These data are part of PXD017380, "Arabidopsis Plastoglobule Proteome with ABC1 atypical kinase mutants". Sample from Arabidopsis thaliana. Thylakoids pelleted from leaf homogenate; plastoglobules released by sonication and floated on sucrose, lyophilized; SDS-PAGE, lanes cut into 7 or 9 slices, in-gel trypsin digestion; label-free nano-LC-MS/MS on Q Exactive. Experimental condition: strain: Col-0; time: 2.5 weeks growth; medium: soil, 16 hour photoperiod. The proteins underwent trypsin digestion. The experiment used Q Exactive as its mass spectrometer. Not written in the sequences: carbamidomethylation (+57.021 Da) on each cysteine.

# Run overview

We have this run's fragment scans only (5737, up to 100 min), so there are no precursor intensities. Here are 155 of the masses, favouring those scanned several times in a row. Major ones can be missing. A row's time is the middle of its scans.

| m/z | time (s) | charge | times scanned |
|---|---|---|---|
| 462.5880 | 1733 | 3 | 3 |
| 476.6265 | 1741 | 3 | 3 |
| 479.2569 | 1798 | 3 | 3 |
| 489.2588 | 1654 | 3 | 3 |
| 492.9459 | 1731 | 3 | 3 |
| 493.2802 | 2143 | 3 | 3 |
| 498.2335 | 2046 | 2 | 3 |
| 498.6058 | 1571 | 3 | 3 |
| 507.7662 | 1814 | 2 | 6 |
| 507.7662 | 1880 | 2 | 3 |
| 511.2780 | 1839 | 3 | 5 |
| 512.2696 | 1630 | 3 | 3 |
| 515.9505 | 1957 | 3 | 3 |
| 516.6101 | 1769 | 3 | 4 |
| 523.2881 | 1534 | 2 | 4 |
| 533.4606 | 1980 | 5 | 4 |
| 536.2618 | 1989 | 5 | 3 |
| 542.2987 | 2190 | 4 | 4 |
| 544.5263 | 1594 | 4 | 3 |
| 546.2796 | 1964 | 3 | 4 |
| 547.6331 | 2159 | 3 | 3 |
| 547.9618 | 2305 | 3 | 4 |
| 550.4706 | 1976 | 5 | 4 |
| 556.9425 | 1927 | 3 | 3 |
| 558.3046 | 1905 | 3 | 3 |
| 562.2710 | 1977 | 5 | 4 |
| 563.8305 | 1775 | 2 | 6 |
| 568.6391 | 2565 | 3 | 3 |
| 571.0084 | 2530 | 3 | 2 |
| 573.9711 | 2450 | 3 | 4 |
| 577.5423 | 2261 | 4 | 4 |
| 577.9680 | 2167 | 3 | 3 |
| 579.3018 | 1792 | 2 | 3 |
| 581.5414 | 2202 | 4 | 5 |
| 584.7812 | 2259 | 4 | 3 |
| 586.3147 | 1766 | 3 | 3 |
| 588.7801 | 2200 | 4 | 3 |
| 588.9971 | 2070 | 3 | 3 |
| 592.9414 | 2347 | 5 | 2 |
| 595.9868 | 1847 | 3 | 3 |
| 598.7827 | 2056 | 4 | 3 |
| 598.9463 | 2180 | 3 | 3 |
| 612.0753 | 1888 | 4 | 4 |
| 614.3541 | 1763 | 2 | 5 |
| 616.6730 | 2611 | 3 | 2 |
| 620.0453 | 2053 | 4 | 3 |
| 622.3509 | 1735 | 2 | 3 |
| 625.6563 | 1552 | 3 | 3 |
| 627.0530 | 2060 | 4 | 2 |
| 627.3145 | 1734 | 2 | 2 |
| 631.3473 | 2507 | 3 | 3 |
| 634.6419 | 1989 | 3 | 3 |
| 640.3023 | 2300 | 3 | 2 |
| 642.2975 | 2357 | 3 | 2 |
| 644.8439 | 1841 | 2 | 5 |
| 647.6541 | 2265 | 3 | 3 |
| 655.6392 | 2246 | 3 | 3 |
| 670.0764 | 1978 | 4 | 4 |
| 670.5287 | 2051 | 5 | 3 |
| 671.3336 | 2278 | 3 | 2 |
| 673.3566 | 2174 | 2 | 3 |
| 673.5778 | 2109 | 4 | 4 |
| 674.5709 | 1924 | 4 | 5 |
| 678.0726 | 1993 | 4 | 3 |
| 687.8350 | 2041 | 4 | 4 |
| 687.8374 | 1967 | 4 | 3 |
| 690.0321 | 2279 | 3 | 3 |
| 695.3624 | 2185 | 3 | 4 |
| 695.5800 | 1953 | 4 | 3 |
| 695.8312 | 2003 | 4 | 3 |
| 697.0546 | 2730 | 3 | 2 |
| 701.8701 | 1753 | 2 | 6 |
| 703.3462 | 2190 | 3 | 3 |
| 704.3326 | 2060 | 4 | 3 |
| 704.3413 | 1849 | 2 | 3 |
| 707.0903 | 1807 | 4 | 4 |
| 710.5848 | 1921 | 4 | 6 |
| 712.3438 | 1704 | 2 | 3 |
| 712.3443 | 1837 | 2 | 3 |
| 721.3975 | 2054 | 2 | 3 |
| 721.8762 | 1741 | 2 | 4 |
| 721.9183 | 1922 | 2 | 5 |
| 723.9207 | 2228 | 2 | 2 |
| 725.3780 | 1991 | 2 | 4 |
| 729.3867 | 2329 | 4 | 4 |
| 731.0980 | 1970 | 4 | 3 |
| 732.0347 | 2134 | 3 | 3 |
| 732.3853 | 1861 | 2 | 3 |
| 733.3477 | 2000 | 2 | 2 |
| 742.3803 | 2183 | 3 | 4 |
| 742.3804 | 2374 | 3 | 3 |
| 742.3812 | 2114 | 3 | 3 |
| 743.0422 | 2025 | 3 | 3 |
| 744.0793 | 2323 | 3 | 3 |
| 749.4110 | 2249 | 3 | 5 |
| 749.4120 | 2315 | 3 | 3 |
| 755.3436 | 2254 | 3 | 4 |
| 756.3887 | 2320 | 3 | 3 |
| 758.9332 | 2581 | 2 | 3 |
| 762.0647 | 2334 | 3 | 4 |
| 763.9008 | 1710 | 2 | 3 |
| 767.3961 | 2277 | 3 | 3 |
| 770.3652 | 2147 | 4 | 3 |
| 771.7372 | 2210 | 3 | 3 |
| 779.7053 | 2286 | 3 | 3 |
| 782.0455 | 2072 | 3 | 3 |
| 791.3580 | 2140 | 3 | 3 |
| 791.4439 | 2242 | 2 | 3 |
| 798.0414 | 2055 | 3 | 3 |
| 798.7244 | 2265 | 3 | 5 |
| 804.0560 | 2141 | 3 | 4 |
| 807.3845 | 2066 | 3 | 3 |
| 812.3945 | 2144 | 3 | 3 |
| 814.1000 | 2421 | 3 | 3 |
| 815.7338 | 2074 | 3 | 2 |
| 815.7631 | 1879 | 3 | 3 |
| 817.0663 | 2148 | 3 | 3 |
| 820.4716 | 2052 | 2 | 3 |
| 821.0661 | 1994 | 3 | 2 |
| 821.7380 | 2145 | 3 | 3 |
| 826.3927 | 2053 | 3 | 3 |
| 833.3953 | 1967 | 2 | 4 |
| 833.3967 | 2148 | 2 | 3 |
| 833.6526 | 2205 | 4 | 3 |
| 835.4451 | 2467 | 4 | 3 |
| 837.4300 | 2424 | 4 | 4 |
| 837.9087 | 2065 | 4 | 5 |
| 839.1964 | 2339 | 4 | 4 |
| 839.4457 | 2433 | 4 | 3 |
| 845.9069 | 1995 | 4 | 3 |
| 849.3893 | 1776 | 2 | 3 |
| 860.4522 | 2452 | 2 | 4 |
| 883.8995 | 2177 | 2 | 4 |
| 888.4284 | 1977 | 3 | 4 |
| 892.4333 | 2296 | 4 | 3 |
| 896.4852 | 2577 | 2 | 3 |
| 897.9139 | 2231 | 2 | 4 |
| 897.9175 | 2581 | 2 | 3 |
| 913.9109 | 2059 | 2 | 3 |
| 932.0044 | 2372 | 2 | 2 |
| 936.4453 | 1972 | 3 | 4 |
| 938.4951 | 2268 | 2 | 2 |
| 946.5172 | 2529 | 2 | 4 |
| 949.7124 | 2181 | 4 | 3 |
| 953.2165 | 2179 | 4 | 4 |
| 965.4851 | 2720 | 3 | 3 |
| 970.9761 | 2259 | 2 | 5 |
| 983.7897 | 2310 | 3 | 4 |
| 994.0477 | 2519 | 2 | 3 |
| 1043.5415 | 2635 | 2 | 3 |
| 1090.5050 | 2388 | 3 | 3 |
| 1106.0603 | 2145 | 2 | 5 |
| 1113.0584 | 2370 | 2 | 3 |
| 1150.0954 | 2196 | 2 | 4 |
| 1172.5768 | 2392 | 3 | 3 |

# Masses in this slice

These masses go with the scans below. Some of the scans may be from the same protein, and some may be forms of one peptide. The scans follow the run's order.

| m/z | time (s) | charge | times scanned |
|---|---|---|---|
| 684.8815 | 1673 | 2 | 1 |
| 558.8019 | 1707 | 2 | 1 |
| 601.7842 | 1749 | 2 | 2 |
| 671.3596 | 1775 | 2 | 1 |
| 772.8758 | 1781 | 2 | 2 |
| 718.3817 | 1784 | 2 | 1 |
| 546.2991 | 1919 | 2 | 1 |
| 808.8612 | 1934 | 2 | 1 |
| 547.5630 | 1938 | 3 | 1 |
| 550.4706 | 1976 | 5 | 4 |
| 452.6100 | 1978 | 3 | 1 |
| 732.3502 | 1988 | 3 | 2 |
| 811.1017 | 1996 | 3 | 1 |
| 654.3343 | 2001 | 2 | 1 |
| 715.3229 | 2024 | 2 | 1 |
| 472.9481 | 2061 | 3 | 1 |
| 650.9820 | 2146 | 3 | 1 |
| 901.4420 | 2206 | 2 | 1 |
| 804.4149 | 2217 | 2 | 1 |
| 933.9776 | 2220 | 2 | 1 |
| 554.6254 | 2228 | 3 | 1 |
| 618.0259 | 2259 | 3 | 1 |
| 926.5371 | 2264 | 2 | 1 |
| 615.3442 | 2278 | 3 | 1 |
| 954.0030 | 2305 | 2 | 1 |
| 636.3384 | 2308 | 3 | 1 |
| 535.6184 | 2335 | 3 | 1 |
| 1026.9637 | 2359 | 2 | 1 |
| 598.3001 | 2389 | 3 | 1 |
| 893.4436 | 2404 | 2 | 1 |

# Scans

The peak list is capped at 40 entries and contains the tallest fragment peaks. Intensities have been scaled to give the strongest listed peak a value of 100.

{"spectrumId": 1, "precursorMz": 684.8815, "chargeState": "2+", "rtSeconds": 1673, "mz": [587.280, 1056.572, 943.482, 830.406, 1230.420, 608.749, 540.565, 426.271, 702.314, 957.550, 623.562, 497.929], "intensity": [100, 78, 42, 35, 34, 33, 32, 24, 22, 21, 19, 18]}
Putative IDs:
- NVVLIKDPEDAR: 0.90
From: 4-alpha-glucanotransferase DPE2 (DPE2, Q8RXD9)
Explained peaks: {"587.280": "y5", "1056.572": "y9", "943.482": "y8", "830.406": "y7", "426.271": "b4", "702.314": "y6"}

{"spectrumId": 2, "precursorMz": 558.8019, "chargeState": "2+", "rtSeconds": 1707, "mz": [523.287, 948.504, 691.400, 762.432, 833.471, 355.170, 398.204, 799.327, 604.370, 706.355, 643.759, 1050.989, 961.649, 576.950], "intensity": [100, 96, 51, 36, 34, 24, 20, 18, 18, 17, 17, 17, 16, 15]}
Putative IDs:
- APDAASVASSIK: 0.99
From: Alpha-glucan phosphorylase 1 (PHS1, Q9LIB2)
Explained peaks: {"523.287": "y11(2+)", "948.504": "y10", "691.400": "y7", "762.432": "y8", "833.471": "y9", "604.370": "y6"}

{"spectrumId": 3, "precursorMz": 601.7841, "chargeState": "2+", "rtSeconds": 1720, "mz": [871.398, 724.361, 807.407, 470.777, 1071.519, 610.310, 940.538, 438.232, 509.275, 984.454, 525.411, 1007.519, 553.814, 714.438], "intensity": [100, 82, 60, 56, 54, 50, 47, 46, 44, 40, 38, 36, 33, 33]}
Putative IDs:
- MSIM(ox)NTAGSFK: 0.99
From: Alpha-glucan phosphorylase 1 (PHS1, Q9LIB2)
Explained peaks: {"871.398": "y8", "724.361": "y7", "1071.519": "y10", "610.310": "y6", "438.232": "y4", "509.275": "y5", "1007.519": "y10-CH4SO"}

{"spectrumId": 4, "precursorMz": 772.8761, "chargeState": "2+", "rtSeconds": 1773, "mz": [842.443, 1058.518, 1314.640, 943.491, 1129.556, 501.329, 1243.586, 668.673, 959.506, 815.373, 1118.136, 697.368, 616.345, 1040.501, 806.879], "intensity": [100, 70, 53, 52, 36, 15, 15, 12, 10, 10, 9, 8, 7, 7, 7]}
Putative IDs:
- VMANADTPEDAIAAR: 0.99
From: Pyruvate, phosphate dikinase 1, chloroplastic (PPDK, O23404)
Explained peaks: {"842.443": "y8", "1058.518": "y10", "1314.640": "y13", "943.491": "y9", "1129.556": "y11", "616.345": "y6", "1040.501": "y10-H2O"}

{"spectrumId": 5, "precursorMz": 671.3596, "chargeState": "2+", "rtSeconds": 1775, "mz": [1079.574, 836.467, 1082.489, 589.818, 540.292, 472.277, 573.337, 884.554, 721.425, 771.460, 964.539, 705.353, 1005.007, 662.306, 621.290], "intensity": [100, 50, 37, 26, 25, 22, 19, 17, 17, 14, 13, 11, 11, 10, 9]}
Putative IDs:
- YVDKDFGTGVLK: 0.90
From: Valyl-tRNA synthetase (AT9943_LOCUS19329, A0A7G2F850)
Explained peaks: {"1079.574": "y10", "836.467": "y8", "589.818": "y11(2+)", "540.292": "y10(2+)", "721.425": "y7", "964.539": "y9", "621.290": "b5"}

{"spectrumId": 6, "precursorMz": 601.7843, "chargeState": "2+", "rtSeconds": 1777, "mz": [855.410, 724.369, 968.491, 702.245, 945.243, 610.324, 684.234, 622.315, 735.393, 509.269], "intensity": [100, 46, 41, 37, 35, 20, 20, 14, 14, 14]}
Putative IDs:
- M(ox)SIMNTAGSFK: 0.99
From: Alpha-glucan phosphorylase 1 (PHS1, Q9LIB2)
Explained peaks: {"855.410": "y8", "724.369": "y7", "968.491": "y9", "610.324": "y6"}

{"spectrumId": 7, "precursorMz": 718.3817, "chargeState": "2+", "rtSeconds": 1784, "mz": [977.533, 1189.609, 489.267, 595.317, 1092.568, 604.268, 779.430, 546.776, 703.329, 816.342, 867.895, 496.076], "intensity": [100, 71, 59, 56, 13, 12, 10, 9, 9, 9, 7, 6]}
Putative IDs:
- FVPDPTFEEVKK: 0.90
From: Alpha-glucan phosphorylase 1 (PHS1, Q9LIB2)
Explained peaks: {"977.533": "y8", "1189.609": "y10", "489.267": "y8(2+)", "595.317": "y10(2+)", "1092.568": "y9", "779.430": "y6", "546.776": "y9(2+)", "703.329": "int. PTFEEV"}

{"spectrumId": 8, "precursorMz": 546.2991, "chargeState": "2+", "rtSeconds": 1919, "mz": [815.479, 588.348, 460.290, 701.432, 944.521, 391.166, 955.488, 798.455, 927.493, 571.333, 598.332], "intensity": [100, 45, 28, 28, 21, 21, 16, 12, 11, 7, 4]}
Putative IDs:
- FENLQALTR: 0.99
From: Valyl-tRNA synthetase (AT9943_LOCUS19329, A0A7G2F850)
Explained peaks: {"815.479": "y7", "588.348": "y5", "460.290": "y4", "701.432": "y6", "944.521": "y8", "391.166": "b3", "798.455": "y7-NH3", "927.493": "y8-NH3"}

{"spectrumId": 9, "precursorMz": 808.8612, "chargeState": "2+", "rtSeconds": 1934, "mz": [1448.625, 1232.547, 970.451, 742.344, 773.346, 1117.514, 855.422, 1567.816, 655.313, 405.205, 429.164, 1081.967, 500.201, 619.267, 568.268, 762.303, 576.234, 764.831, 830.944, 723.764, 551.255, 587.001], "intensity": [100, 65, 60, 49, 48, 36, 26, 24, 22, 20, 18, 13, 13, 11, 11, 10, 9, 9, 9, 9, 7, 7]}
Putative IDs:
- APSEDFDLSSYNSGK: 0.99
From: Alpha-glucan phosphorylase 1 (PHS1, Q9LIB2)
Explained peaks: {"1448.625": "y13", "1232.547": "y11", "970.451": "y9", "742.344": "y7", "773.346": "y14(2+)", "1117.514": "y10", "855.422": "y8", "655.313": "y6", "405.205": "y4", "429.164": "int. PSED", "500.201": "b5", "568.268": "y5", "762.303": "b7", "576.234": "int. PSEDF", "764.831": "y14-NH3(2+)", "551.255": "y5-NH3"}

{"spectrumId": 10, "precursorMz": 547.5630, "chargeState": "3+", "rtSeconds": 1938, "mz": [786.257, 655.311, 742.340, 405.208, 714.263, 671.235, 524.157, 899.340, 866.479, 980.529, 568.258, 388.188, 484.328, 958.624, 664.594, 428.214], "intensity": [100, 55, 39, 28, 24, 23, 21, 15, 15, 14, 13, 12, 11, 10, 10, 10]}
Putative IDs:
- APSEDFDLSSYNSGK + an aluminium ion in place of three protons (+23.958 Da) (site open): 0.40
From: Alpha-glucan phosphorylase 1 (PHS1, Q9LIB2), if the peptide is right
Explained peaks: {"786.257": "b7", "655.311": "y6", "742.340": "y7", "405.208": "y4", "671.235": "b6", "524.157": "b5", "899.340": "b8", "388.188": "y4-NH3", "428.214": "y8(2+)"}

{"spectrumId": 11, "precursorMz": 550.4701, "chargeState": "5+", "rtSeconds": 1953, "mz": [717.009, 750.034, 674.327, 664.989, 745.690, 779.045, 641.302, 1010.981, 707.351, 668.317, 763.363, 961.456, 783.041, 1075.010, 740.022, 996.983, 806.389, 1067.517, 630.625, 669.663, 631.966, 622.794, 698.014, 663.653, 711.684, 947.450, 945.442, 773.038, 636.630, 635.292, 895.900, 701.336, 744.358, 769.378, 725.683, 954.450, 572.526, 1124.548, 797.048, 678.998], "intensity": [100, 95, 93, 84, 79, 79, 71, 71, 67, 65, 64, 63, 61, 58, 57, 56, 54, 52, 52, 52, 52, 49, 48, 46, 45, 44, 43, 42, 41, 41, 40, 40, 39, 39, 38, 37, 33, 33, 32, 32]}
Putative IDs: not identified

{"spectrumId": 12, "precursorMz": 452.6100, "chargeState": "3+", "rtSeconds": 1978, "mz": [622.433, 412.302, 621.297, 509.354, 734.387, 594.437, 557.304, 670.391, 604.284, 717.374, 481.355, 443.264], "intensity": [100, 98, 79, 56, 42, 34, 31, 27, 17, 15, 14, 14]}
Putative IDs:
- KLGLPILNVM(ox)NK: 0.90
From: Valyl-tRNA synthetase (AT9943_LOCUS19329, A0A7G2F850)
Explained peaks: {"622.433": "b6", "621.297": "y5", "509.354": "b5", "734.387": "y6", "594.437": "a6", "557.304": "y5-CH4SO", "670.391": "y6-CH4SO", "604.284": "y5-NH3", "717.374": "y6-NH3", "443.264": "y4-CH4SO"}

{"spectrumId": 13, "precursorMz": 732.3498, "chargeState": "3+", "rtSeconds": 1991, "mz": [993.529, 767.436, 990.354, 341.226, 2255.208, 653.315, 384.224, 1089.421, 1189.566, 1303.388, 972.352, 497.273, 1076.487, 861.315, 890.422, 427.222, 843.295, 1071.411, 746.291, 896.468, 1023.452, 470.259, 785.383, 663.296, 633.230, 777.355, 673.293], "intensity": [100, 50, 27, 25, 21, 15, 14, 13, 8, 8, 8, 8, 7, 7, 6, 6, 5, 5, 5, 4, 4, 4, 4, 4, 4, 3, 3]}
Putative IDs:
- TAGEEEEDEVIPEPTVEPPK: 0.90
From: Alpha-glucan phosphorylase 1 (PHS1, Q9LIB2)
Explained peaks: {"993.529": "y9", "767.436": "y7", "990.354": "b9", "653.315": "int. PEPTVE", "384.224": "y7(2+)", "1089.421": "b10", "972.352": "b9-H2O", "497.273": "y9(2+)", "861.315": "b8", "427.222": "int. EPTV", "843.295": "b8-H2O", "1071.411": "b10-H2O", "746.291": "b7", "896.468": "y8", "470.259": "y4"}

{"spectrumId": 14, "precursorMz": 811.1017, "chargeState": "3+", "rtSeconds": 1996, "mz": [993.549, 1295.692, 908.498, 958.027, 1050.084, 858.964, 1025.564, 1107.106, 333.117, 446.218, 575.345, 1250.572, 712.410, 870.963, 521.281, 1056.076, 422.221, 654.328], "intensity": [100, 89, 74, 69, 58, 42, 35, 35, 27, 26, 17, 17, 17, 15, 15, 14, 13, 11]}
Putative IDs:
- M(ox)ANLAVVGGHAVNGVAEIHSEIVK: 0.90
From: Alpha-glucan phosphorylase 1 (PHS1, Q9LIB2)
Explained peaks: {"993.549": "y20(2+)", "1295.692": "y12", "908.498": "y18(2+)", "958.027": "y19(2+)", "1050.084": "y21(2+)", "858.964": "y17(2+)", "1025.564": "y9", "1107.106": "y22(2+)", "333.117": "b3", "575.345": "y5", "712.410": "y6", "654.328": "b14(2+)"}

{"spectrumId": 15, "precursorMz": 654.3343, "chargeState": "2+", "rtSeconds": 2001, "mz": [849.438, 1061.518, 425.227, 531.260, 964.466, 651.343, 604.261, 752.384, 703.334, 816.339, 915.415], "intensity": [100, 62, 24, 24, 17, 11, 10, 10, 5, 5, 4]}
Relative to scan 7, this peptide measures about 128.09 Da lighter. Moved by the same mass, divided by the ion's charge: that scan's y6 to 651.343 (y5 here), y8 to 849.438 (y7 here), y8(2+) to 425.227 (y7(2+) here), y9 to 964.466 (y8 here), y10 to 1061.518 (y9 here).
Putative IDs:
- FVPDPTFEEVK: 0.99
From: Alpha-glucan phosphorylase 1 (PHS1, Q9LIB2)
Explained peaks: {"849.438": "y7", "1061.518": "y9", "425.227": "y7(2+)", "531.260": "y9(2+)", "964.466": "y8", "651.343": "y5", "604.261": "int. PTFEE", "752.384": "y6", "703.334": "int. PTFEEV"}

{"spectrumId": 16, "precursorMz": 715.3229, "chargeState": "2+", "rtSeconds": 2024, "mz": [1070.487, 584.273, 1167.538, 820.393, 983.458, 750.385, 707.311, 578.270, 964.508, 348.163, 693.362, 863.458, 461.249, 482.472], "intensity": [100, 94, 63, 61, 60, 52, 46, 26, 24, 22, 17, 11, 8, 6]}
Putative IDs:
- DFPSYIECQE(me)K: 0.80
- DFPSYIE(me)CQEK: 0.05
Same sequence; the site is what is uncertain.
From: Alpha-glucan phosphorylase 1 (PHS1, Q9LIB2)
Explained peaks, taking the likeliest candidate: {"1070.487": "y8", "584.273": "y9(2+)", "1167.538": "y9", "820.393": "y6", "983.458": "y7", "707.311": "y5", "578.270": "y4"}

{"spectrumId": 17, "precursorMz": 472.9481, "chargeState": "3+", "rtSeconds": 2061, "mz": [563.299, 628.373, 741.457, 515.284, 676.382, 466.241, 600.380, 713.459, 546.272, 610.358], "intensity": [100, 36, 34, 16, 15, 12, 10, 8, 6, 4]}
Putative IDs:
- KASLDILLPYQR: 0.90
From: Pyruvate, phosphate dikinase 1, chloroplastic (PPDK, O23404)
Explained peaks: {"563.299": "y4", "628.373": "b6", "741.457": "b7", "515.284": "b5", "676.382": "y5", "466.241": "y3", "600.380": "a6", "713.459": "a7", "546.272": "y4-NH3", "610.358": "b6-H2O"}

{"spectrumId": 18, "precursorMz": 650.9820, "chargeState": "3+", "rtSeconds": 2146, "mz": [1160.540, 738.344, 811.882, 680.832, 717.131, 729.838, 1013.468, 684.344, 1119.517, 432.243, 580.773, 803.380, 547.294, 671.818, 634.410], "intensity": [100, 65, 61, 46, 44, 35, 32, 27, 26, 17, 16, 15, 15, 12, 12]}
Putative IDs:
- TGGLFDTVFDVDHDKER: 0.90
From: Starch synthase 3, chloroplastic/amyloplastic (SS3, F4IAG2)
Explained peaks: {"1160.540": "y9", "738.344": "y12(2+)", "811.882": "y13(2+)", "680.832": "y11(2+)", "729.838": "y12-NH3(2+)", "1013.468": "y8", "684.344": "y5", "580.773": "y9(2+)", "547.294": "y4", "671.818": "y11-H2O(2+)"}

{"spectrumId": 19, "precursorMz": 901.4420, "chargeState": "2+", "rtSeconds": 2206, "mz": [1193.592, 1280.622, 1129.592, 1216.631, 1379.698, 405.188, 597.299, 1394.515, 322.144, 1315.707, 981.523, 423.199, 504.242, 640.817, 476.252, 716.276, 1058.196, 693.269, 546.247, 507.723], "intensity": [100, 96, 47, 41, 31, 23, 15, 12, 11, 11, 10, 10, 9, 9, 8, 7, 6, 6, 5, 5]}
Putative IDs:
- TGYTVSPDAM(ox)FDIQIK: 0.90
From: Alpha-glucan phosphorylase 1 (PHS1, Q9LIB2)
Explained peaks: {"1193.592": "y10", "1280.622": "y11", "1129.592": "y10-CH4SO", "1216.631": "y11-CH4SO", "1379.698": "y12", "597.299": "y10(2+)", "322.144": "b3", "981.523": "y8", "504.242": "b5-H2O", "640.817": "y11(2+)"}

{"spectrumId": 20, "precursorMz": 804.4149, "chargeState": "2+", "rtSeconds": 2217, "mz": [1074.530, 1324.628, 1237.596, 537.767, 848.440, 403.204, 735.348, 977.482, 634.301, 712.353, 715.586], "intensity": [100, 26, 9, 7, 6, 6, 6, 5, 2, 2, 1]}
Putative IDs:
- LGISYPELTEMQAR: 0.99
From: Pyruvate, phosphate dikinase 1, chloroplastic (PPDK, O23404)
Explained peaks: {"1074.530": "y9", "1324.628": "y11", "1237.596": "y10", "537.767": "y9(2+)", "848.440": "y7", "735.348": "y6", "977.482": "y8", "634.301": "y5"}

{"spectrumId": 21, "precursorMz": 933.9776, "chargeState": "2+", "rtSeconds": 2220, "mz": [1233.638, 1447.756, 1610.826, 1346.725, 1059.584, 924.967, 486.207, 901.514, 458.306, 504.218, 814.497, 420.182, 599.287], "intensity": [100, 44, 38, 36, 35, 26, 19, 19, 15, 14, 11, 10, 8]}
Putative IDs:
- QQYTLCSASLQDIIAR: 0.90
From: a variant or close relative of Alpha-glucan phosphorylase 1 (PHS1, Q9LIB2)
Explained peaks: {"1233.638": "y11", "1447.756": "y13", "1610.826": "y14", "1346.725": "y12", "924.967": "parent-H2O(2+)", "504.218": "b4-NH3", "420.182": "b3"}

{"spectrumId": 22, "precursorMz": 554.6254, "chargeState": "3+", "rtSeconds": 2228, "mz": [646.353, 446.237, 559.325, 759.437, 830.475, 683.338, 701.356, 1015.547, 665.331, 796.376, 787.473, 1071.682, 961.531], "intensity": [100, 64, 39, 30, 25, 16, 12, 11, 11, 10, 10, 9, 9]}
Putative IDs:
- EAVQTATMALSLAEAR: 0.90
From: K(+) efflux antiporter 1, chloroplastic (KEA1, Q9ZTZ7)
Explained peaks: {"646.353": "y6", "446.237": "y4", "559.325": "y5", "759.437": "y7", "830.475": "y8", "683.338": "b7-H2O", "701.356": "b7", "961.531": "y9"}

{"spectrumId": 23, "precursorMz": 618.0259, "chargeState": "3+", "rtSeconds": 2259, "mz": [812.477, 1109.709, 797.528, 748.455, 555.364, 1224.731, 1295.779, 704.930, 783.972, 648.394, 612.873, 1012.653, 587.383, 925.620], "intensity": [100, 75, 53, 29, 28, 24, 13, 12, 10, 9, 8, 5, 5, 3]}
Putative IDs:
- DIGASLADPSKPLLLSVR: 0.99
From: Pyruvate, phosphate dikinase 1, chloroplastic (PPDK, O23404)
Explained peaks: {"812.477": "y16(2+)", "1109.709": "y10", "797.528": "y7", "748.455": "y14(2+)", "555.364": "y10(2+)", "1224.731": "y11", "1295.779": "y12", "704.930": "y13(2+)", "783.972": "y15(2+)", "648.394": "y12(2+)", "612.873": "y11(2+)", "1012.653": "y9", "587.383": "y5", "925.620": "y8"}

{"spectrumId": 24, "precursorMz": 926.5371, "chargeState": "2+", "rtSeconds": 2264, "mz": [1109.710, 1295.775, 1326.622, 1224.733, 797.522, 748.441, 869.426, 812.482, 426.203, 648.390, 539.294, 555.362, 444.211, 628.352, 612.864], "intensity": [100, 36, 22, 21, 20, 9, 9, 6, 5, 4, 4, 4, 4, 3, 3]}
The same neutral mass as scan 23, in a different charge state and at about the same time. The peaks in common include that scan's y10, y10(2+), y11, y11(2+), y12, y12(2+), y14(2+) and y16(2+).
Putative IDs:
- DIGASLADPSKPLLLSVR: 0.90
From: Pyruvate, phosphate dikinase 1, chloroplastic (PPDK, O23404)
Explained peaks: {"1109.710": "y10", "1295.775": "y12", "1224.733": "y11", "797.522": "y7", "748.441": "y14(2+)", "812.482": "y16(2+)", "426.203": "b5-H2O", "648.390": "y12(2+)", "555.362": "y10(2+)", "444.211": "b5", "612.864": "y11(2+)"}

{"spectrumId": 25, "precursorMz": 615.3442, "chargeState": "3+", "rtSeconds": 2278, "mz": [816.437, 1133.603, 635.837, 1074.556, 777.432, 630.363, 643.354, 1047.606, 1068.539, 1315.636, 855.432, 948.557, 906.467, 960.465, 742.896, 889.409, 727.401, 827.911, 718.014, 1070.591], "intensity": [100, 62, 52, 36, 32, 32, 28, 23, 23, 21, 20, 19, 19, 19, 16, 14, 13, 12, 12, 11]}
Putative IDs:
- IVFTIHNLEFGANAIGK: 0.90
From: Starch synthase 3, chloroplastic/amyloplastic (SS3, F4IAG2)
Explained peaks: {"816.437": "y15(2+)", "1133.603": "y11", "635.837": "y12(2+)", "777.432": "y8", "630.363": "y7", "906.467": "y9", "742.896": "y14(2+)"}

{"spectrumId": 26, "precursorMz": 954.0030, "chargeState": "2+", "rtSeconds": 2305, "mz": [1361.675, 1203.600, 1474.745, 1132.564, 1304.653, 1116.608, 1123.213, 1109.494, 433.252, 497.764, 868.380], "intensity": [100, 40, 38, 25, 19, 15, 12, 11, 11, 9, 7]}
Putative IDs:
- FTIALGTAGQDLNLSTER: 0.90
From: Valyl-tRNA synthetase (AT9943_LOCUS19329, A0A7G2F850)
Explained peaks: {"1361.675": "y13", "1203.600": "y11", "1474.745": "y14", "1132.564": "y10", "1304.653": "y12", "433.252": "b4"}

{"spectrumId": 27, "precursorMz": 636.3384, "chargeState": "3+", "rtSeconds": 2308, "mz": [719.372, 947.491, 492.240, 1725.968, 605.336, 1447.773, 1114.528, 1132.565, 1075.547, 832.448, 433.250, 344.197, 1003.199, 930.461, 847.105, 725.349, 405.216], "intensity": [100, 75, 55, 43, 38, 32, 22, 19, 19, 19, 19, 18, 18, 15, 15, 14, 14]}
Putative IDs:
- FTIALGTAGQDLNLSTER: 0.99
From: Valyl-tRNA synthetase (AT9943_LOCUS19329, A0A7G2F850)
Explained peaks: {"719.372": "y6", "947.491": "y8", "492.240": "y4", "605.336": "y5", "1114.528": "y10-H2O", "1132.565": "y10", "1075.547": "b11", "832.448": "b9", "433.250": "b4", "344.197": "b3-H2O", "930.461": "y8-NH3", "405.216": "y3"}

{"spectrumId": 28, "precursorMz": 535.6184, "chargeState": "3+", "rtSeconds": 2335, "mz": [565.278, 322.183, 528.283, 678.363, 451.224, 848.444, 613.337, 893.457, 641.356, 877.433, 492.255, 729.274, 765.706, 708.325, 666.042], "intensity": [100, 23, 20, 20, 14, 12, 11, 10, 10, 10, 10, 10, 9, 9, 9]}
Putative IDs:
- LPTSEIANTINEFR: 0.90
From: K(+) efflux antiporter 1, chloroplastic (KEA1, Q9ZTZ7)
Explained peaks: {"565.278": "y4", "678.363": "y5", "893.457": "y7", "641.356": "b6"}

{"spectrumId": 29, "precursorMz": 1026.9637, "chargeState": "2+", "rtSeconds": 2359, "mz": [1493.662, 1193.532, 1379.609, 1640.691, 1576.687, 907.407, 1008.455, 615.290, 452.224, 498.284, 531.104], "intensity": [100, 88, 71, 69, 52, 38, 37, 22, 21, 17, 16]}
Putative IDs:
- DALIM(ox)NWNATYEYYNR: 0.99
From: Alpha-glucan phosphorylase 1 (PHS1, Q9LIB2)
Explained peaks: {"1493.662": "y11", "1193.532": "y9", "1379.609": "y10", "1640.691": "y12", "1576.687": "y12-CH4SO", "907.407": "y6", "1008.455": "y7", "615.290": "y4", "452.224": "y3"}

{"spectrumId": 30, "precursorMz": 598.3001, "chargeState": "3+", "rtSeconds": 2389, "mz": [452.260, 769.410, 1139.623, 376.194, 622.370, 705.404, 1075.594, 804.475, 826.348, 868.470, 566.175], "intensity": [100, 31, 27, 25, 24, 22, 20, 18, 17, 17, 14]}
Putative IDs:
- FLDMFGDVVM(ox)GIPHAK: 0.90
From: Pyruvate, phosphate dikinase 1, chloroplastic (PPDK, O23404)
Explained peaks: {"452.260": "y4", "769.410": "y7", "376.194": "b3", "622.370": "y6", "705.404": "y7-CH4SO", "1075.594": "y11-CH4SO", "804.475": "y8-CH4SO", "826.348": "b7", "868.470": "y8"}

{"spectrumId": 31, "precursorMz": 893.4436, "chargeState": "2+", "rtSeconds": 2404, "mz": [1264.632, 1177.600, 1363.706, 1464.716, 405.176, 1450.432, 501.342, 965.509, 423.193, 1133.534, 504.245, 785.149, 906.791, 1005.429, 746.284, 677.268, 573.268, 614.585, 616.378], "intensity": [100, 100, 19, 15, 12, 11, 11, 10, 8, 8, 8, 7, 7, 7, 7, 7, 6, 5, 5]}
Against scan 19, this peptide measures about 16.00 Da lighter. Shifted by that mass: that scan's y8 to 965.509, y10 to 1177.600, y11 to 1264.632, y12 to 1363.706.
Putative IDs:
- TGYTVSPDAMFDIQIK: 0.90
From: Alpha-glucan phosphorylase 1 (PHS1, Q9LIB2)
Explained peaks: {"1264.632": "y11", "1177.600": "y10", "1363.706": "y12", "1464.716": "y13", "405.176": "b4-H2O", "501.342": "y4", "965.509": "y8", "423.193": "b4", "504.245": "b5-H2O", "1005.429": "b10-H2O", "677.268": "int. PDAMFD", "616.378": "y5"}

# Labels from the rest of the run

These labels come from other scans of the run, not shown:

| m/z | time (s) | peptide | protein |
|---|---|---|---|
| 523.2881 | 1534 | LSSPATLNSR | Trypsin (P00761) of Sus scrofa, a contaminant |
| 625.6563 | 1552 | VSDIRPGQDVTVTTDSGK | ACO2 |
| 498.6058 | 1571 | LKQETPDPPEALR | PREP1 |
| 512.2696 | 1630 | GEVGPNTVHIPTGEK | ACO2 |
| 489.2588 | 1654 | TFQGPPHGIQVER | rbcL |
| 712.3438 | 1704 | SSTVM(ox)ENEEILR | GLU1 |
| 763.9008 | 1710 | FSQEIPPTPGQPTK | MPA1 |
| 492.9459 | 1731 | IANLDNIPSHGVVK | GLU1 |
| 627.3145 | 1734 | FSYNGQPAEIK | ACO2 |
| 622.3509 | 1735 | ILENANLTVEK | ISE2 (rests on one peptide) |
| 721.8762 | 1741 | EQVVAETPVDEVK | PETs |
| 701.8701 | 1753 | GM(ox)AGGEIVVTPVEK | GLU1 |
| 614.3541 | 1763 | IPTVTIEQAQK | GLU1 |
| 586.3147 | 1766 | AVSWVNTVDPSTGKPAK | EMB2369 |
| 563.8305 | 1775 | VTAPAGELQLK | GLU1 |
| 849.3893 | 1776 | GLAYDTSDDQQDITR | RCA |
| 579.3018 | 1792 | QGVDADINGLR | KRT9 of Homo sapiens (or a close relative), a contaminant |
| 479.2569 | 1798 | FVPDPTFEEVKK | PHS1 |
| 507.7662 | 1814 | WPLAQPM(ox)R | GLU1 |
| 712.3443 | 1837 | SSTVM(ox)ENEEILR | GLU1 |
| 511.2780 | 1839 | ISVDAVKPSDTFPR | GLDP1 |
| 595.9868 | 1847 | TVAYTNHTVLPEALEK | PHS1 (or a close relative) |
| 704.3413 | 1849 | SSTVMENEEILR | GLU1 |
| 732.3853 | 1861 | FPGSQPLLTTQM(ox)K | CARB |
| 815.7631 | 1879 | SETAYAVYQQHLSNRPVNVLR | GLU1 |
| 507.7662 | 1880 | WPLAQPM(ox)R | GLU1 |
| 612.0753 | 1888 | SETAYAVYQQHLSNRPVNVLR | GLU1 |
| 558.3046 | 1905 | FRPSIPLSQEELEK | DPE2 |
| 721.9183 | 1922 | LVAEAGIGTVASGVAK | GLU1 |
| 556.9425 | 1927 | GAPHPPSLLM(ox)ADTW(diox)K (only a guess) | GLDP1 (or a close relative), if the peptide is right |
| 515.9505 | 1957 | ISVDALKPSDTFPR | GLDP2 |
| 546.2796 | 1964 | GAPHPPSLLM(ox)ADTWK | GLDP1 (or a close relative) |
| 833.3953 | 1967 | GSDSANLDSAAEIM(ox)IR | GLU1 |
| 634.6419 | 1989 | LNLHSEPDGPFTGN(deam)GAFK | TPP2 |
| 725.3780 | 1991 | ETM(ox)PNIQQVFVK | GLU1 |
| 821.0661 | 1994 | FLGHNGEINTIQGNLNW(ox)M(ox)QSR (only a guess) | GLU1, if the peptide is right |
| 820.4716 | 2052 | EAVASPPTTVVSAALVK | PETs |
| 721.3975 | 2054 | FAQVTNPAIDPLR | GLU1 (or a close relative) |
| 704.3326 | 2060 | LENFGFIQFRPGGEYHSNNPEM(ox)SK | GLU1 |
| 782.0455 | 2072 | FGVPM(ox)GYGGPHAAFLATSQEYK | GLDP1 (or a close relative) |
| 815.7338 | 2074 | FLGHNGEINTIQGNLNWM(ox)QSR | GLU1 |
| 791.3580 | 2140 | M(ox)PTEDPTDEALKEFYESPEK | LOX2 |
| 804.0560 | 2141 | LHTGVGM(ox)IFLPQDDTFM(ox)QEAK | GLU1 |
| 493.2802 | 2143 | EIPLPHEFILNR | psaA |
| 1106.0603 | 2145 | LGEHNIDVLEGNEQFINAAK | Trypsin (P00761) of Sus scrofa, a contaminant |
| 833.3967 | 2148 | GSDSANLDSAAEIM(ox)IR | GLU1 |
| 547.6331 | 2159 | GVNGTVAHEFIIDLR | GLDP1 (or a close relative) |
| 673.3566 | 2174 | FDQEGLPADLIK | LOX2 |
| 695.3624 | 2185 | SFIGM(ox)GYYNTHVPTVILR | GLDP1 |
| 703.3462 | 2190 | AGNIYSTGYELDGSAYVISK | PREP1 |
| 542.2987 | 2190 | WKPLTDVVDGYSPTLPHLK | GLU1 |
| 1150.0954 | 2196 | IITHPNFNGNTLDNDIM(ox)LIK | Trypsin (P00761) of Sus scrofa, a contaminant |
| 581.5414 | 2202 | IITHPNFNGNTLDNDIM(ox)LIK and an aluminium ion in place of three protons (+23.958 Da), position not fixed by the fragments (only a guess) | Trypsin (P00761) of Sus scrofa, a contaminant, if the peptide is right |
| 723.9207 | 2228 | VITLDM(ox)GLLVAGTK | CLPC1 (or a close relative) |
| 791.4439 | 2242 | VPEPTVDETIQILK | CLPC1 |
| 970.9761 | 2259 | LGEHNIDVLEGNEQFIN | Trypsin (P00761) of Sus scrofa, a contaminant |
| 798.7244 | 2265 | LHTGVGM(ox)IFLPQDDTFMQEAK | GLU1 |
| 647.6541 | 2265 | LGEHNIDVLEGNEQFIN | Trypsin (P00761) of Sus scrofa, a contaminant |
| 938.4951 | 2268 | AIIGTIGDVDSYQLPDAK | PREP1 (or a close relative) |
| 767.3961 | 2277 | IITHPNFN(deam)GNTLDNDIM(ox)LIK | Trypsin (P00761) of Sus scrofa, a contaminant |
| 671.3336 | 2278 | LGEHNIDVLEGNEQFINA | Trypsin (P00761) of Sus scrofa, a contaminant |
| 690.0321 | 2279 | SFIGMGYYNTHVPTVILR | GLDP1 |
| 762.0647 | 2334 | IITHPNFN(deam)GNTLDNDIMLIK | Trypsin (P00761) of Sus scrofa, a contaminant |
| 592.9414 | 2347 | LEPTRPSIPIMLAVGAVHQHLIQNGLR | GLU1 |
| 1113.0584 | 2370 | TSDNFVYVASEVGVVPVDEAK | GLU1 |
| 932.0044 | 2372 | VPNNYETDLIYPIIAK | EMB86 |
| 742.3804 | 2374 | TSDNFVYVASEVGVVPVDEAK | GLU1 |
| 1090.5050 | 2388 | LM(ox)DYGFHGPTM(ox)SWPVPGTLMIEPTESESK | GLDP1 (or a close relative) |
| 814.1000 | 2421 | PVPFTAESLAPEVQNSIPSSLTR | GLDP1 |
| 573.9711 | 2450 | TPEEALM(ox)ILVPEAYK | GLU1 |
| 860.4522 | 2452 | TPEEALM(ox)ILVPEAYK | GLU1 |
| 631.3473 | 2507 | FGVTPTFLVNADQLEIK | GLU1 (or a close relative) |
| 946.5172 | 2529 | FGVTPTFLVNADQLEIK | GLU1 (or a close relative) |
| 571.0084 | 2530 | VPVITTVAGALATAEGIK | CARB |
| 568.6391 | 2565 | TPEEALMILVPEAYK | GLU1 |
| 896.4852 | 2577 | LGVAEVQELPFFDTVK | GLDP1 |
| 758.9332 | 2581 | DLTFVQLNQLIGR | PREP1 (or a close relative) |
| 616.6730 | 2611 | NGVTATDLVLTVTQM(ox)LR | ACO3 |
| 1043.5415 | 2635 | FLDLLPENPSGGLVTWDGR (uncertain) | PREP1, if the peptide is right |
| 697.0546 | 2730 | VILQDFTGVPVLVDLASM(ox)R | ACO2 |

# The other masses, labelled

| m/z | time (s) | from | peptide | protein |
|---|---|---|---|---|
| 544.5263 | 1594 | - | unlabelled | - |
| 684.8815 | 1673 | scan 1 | NVVLIKDPEDAR | DPE2 |
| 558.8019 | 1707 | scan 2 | APDAASVASSIK | PHS1 |
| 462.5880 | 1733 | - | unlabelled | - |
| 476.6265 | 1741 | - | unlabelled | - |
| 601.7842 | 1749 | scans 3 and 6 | MSIM(ox)NTAGSFK | PHS1 |
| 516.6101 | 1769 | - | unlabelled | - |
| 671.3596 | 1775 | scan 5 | YVDKDFGTGVLK | Valyl-tRNA synthetase (A0A7G2F850) |
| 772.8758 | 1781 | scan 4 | VMANADTPEDAIAAR | PPDK |
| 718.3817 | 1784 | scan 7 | FVPDPTFEEVKK | PHS1 |
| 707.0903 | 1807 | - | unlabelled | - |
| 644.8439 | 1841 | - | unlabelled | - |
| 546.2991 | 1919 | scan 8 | FENLQALTR | Valyl-tRNA synthetase (A0A7G2F850) |
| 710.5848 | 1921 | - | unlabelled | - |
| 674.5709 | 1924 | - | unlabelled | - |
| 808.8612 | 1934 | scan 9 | APSEDFDLSSYNSGK | PHS1 |
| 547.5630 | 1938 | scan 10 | APSEDFDLSSYNSGK with an aluminium ion in place of three protons (+23.958 Da); the site is not settled (only a guess) | PHS1, if the peptide is right |
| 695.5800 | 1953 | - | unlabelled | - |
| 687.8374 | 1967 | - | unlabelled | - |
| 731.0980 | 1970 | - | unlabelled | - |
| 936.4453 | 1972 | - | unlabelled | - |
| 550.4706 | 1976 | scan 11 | unlabelled | - |
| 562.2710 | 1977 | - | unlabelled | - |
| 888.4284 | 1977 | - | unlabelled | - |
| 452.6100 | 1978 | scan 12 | KLGLPILNVM(ox)NK | Valyl-tRNA synthetase (A0A7G2F850) |
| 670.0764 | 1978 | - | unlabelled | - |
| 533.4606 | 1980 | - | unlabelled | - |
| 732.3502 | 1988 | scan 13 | TAGEEEEDEVIPEPTVEPPK | PHS1 |
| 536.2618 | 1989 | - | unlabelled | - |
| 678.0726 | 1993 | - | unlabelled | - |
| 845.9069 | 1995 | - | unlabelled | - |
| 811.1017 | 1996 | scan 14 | M(ox)ANLAVVGGHAVNGVAEIHSEIVK | PHS1 |
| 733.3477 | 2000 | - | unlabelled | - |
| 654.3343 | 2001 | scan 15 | FVPDPTFEEVK | PHS1 |
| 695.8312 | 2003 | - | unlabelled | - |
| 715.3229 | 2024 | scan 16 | DFPSYIECQE(me)K (site uncertain) | PHS1 |
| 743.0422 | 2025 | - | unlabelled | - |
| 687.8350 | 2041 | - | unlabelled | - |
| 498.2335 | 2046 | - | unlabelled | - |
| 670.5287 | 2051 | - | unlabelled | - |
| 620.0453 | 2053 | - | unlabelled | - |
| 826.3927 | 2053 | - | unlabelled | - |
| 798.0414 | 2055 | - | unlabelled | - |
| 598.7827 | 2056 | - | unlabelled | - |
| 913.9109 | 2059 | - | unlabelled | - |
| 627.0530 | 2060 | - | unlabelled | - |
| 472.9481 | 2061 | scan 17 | KASLDILLPYQR | PPDK |
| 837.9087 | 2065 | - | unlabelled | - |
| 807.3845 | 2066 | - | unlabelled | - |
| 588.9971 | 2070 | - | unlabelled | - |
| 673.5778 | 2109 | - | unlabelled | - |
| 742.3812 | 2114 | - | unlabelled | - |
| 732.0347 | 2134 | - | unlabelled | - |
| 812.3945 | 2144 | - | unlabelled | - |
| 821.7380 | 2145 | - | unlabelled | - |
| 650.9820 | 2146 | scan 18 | TGGLFDTVFDVDHDKER | SS3 |
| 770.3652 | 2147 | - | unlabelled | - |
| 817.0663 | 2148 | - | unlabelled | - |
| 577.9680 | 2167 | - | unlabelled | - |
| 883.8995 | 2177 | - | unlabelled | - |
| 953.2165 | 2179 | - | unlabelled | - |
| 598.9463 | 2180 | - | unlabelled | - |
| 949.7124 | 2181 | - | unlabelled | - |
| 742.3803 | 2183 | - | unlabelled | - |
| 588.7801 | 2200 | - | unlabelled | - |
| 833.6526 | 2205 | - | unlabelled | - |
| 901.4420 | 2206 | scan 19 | TGYTVSPDAM(ox)FDIQIK | PHS1 |
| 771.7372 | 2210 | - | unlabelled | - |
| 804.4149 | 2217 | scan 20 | LGISYPELTEMQAR | PPDK |
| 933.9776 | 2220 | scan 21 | QQYTLCSASLQDIIAR | a variant or close relative of PHS1 |
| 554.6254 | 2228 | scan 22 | EAVQTATMALSLAEAR | KEA1 |
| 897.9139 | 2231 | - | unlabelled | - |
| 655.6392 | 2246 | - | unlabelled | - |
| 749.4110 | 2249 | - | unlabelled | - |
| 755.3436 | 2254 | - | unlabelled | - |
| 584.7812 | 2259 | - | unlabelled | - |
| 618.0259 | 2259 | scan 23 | DIGASLADPSKPLLLSVR | PPDK |
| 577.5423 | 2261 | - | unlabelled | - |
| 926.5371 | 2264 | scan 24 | DIGASLADPSKPLLLSVR | PPDK |
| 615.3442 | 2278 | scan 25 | IVFTIHNLEFGANAIGK | SS3 |
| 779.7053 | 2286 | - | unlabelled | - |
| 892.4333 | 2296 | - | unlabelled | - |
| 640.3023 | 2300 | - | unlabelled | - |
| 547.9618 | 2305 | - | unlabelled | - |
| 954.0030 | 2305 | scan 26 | FTIALGTAGQDLNLSTER | Valyl-tRNA synthetase (A0A7G2F850) |
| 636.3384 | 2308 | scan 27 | FTIALGTAGQDLNLSTER | Valyl-tRNA synthetase (A0A7G2F850) |
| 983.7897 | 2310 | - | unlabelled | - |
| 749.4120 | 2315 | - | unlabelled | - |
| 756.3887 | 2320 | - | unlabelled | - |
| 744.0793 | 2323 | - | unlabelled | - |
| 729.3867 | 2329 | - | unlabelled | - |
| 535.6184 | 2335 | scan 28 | LPTSEIANTINEFR | KEA1 |
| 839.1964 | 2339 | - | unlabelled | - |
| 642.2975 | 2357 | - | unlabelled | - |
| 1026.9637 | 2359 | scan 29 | DALIM(ox)NWNATYEYYNR | PHS1 |
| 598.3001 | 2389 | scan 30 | FLDMFGDVVM(ox)GIPHAK | PPDK |
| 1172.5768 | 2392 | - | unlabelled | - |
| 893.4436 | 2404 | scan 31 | TGYTVSPDAMFDIQIK | PHS1 |
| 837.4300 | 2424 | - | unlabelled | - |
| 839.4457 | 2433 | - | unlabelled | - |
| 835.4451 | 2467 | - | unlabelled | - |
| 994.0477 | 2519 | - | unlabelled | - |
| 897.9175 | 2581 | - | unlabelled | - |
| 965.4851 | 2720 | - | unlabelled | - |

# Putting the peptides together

- Scans 2, 3, 6, 7, 9, 13, 14, 15, 16, 19, 21, 29 and 31: 11 peptides of Alpha-glucan phosphorylase 1 (PHS1, Q9LIB2) or of its close relatives. Scan 10 may belong here too.
- Scans 4, 17, 20, 23, 24 and 30: 5 peptides of Pyruvate, phosphate dikinase 1, chloroplastic (PPDK, O23404). These scans cover residues 167-184, 227-242, 626-640, 678-689 and 761-774 of its 963 residues.
- Scans 5, 8, 12, 26 and 27: 4 peptides of Valyl-tRNA synthetase (AT9943_LOCUS19329, A0A7G2F850). These scans cover residues 1114-1125, 1140-1151, 1410-1427 and 1598-1606 of its 2462 residues.
- Scans 18 and 25: 2 peptides of Starch synthase 3, chloroplastic/amyloplastic (SS3, F4IAG2). These scans cover residues 747-763 and 957-973 of its 1042 residues.
- Scans 22 and 28: 2 peptides of K(+) efflux antiporter 1, chloroplastic (KEA1, Q9ZTZ7). These scans cover residues 209-224 and 1131-1144 of its 1193 residues.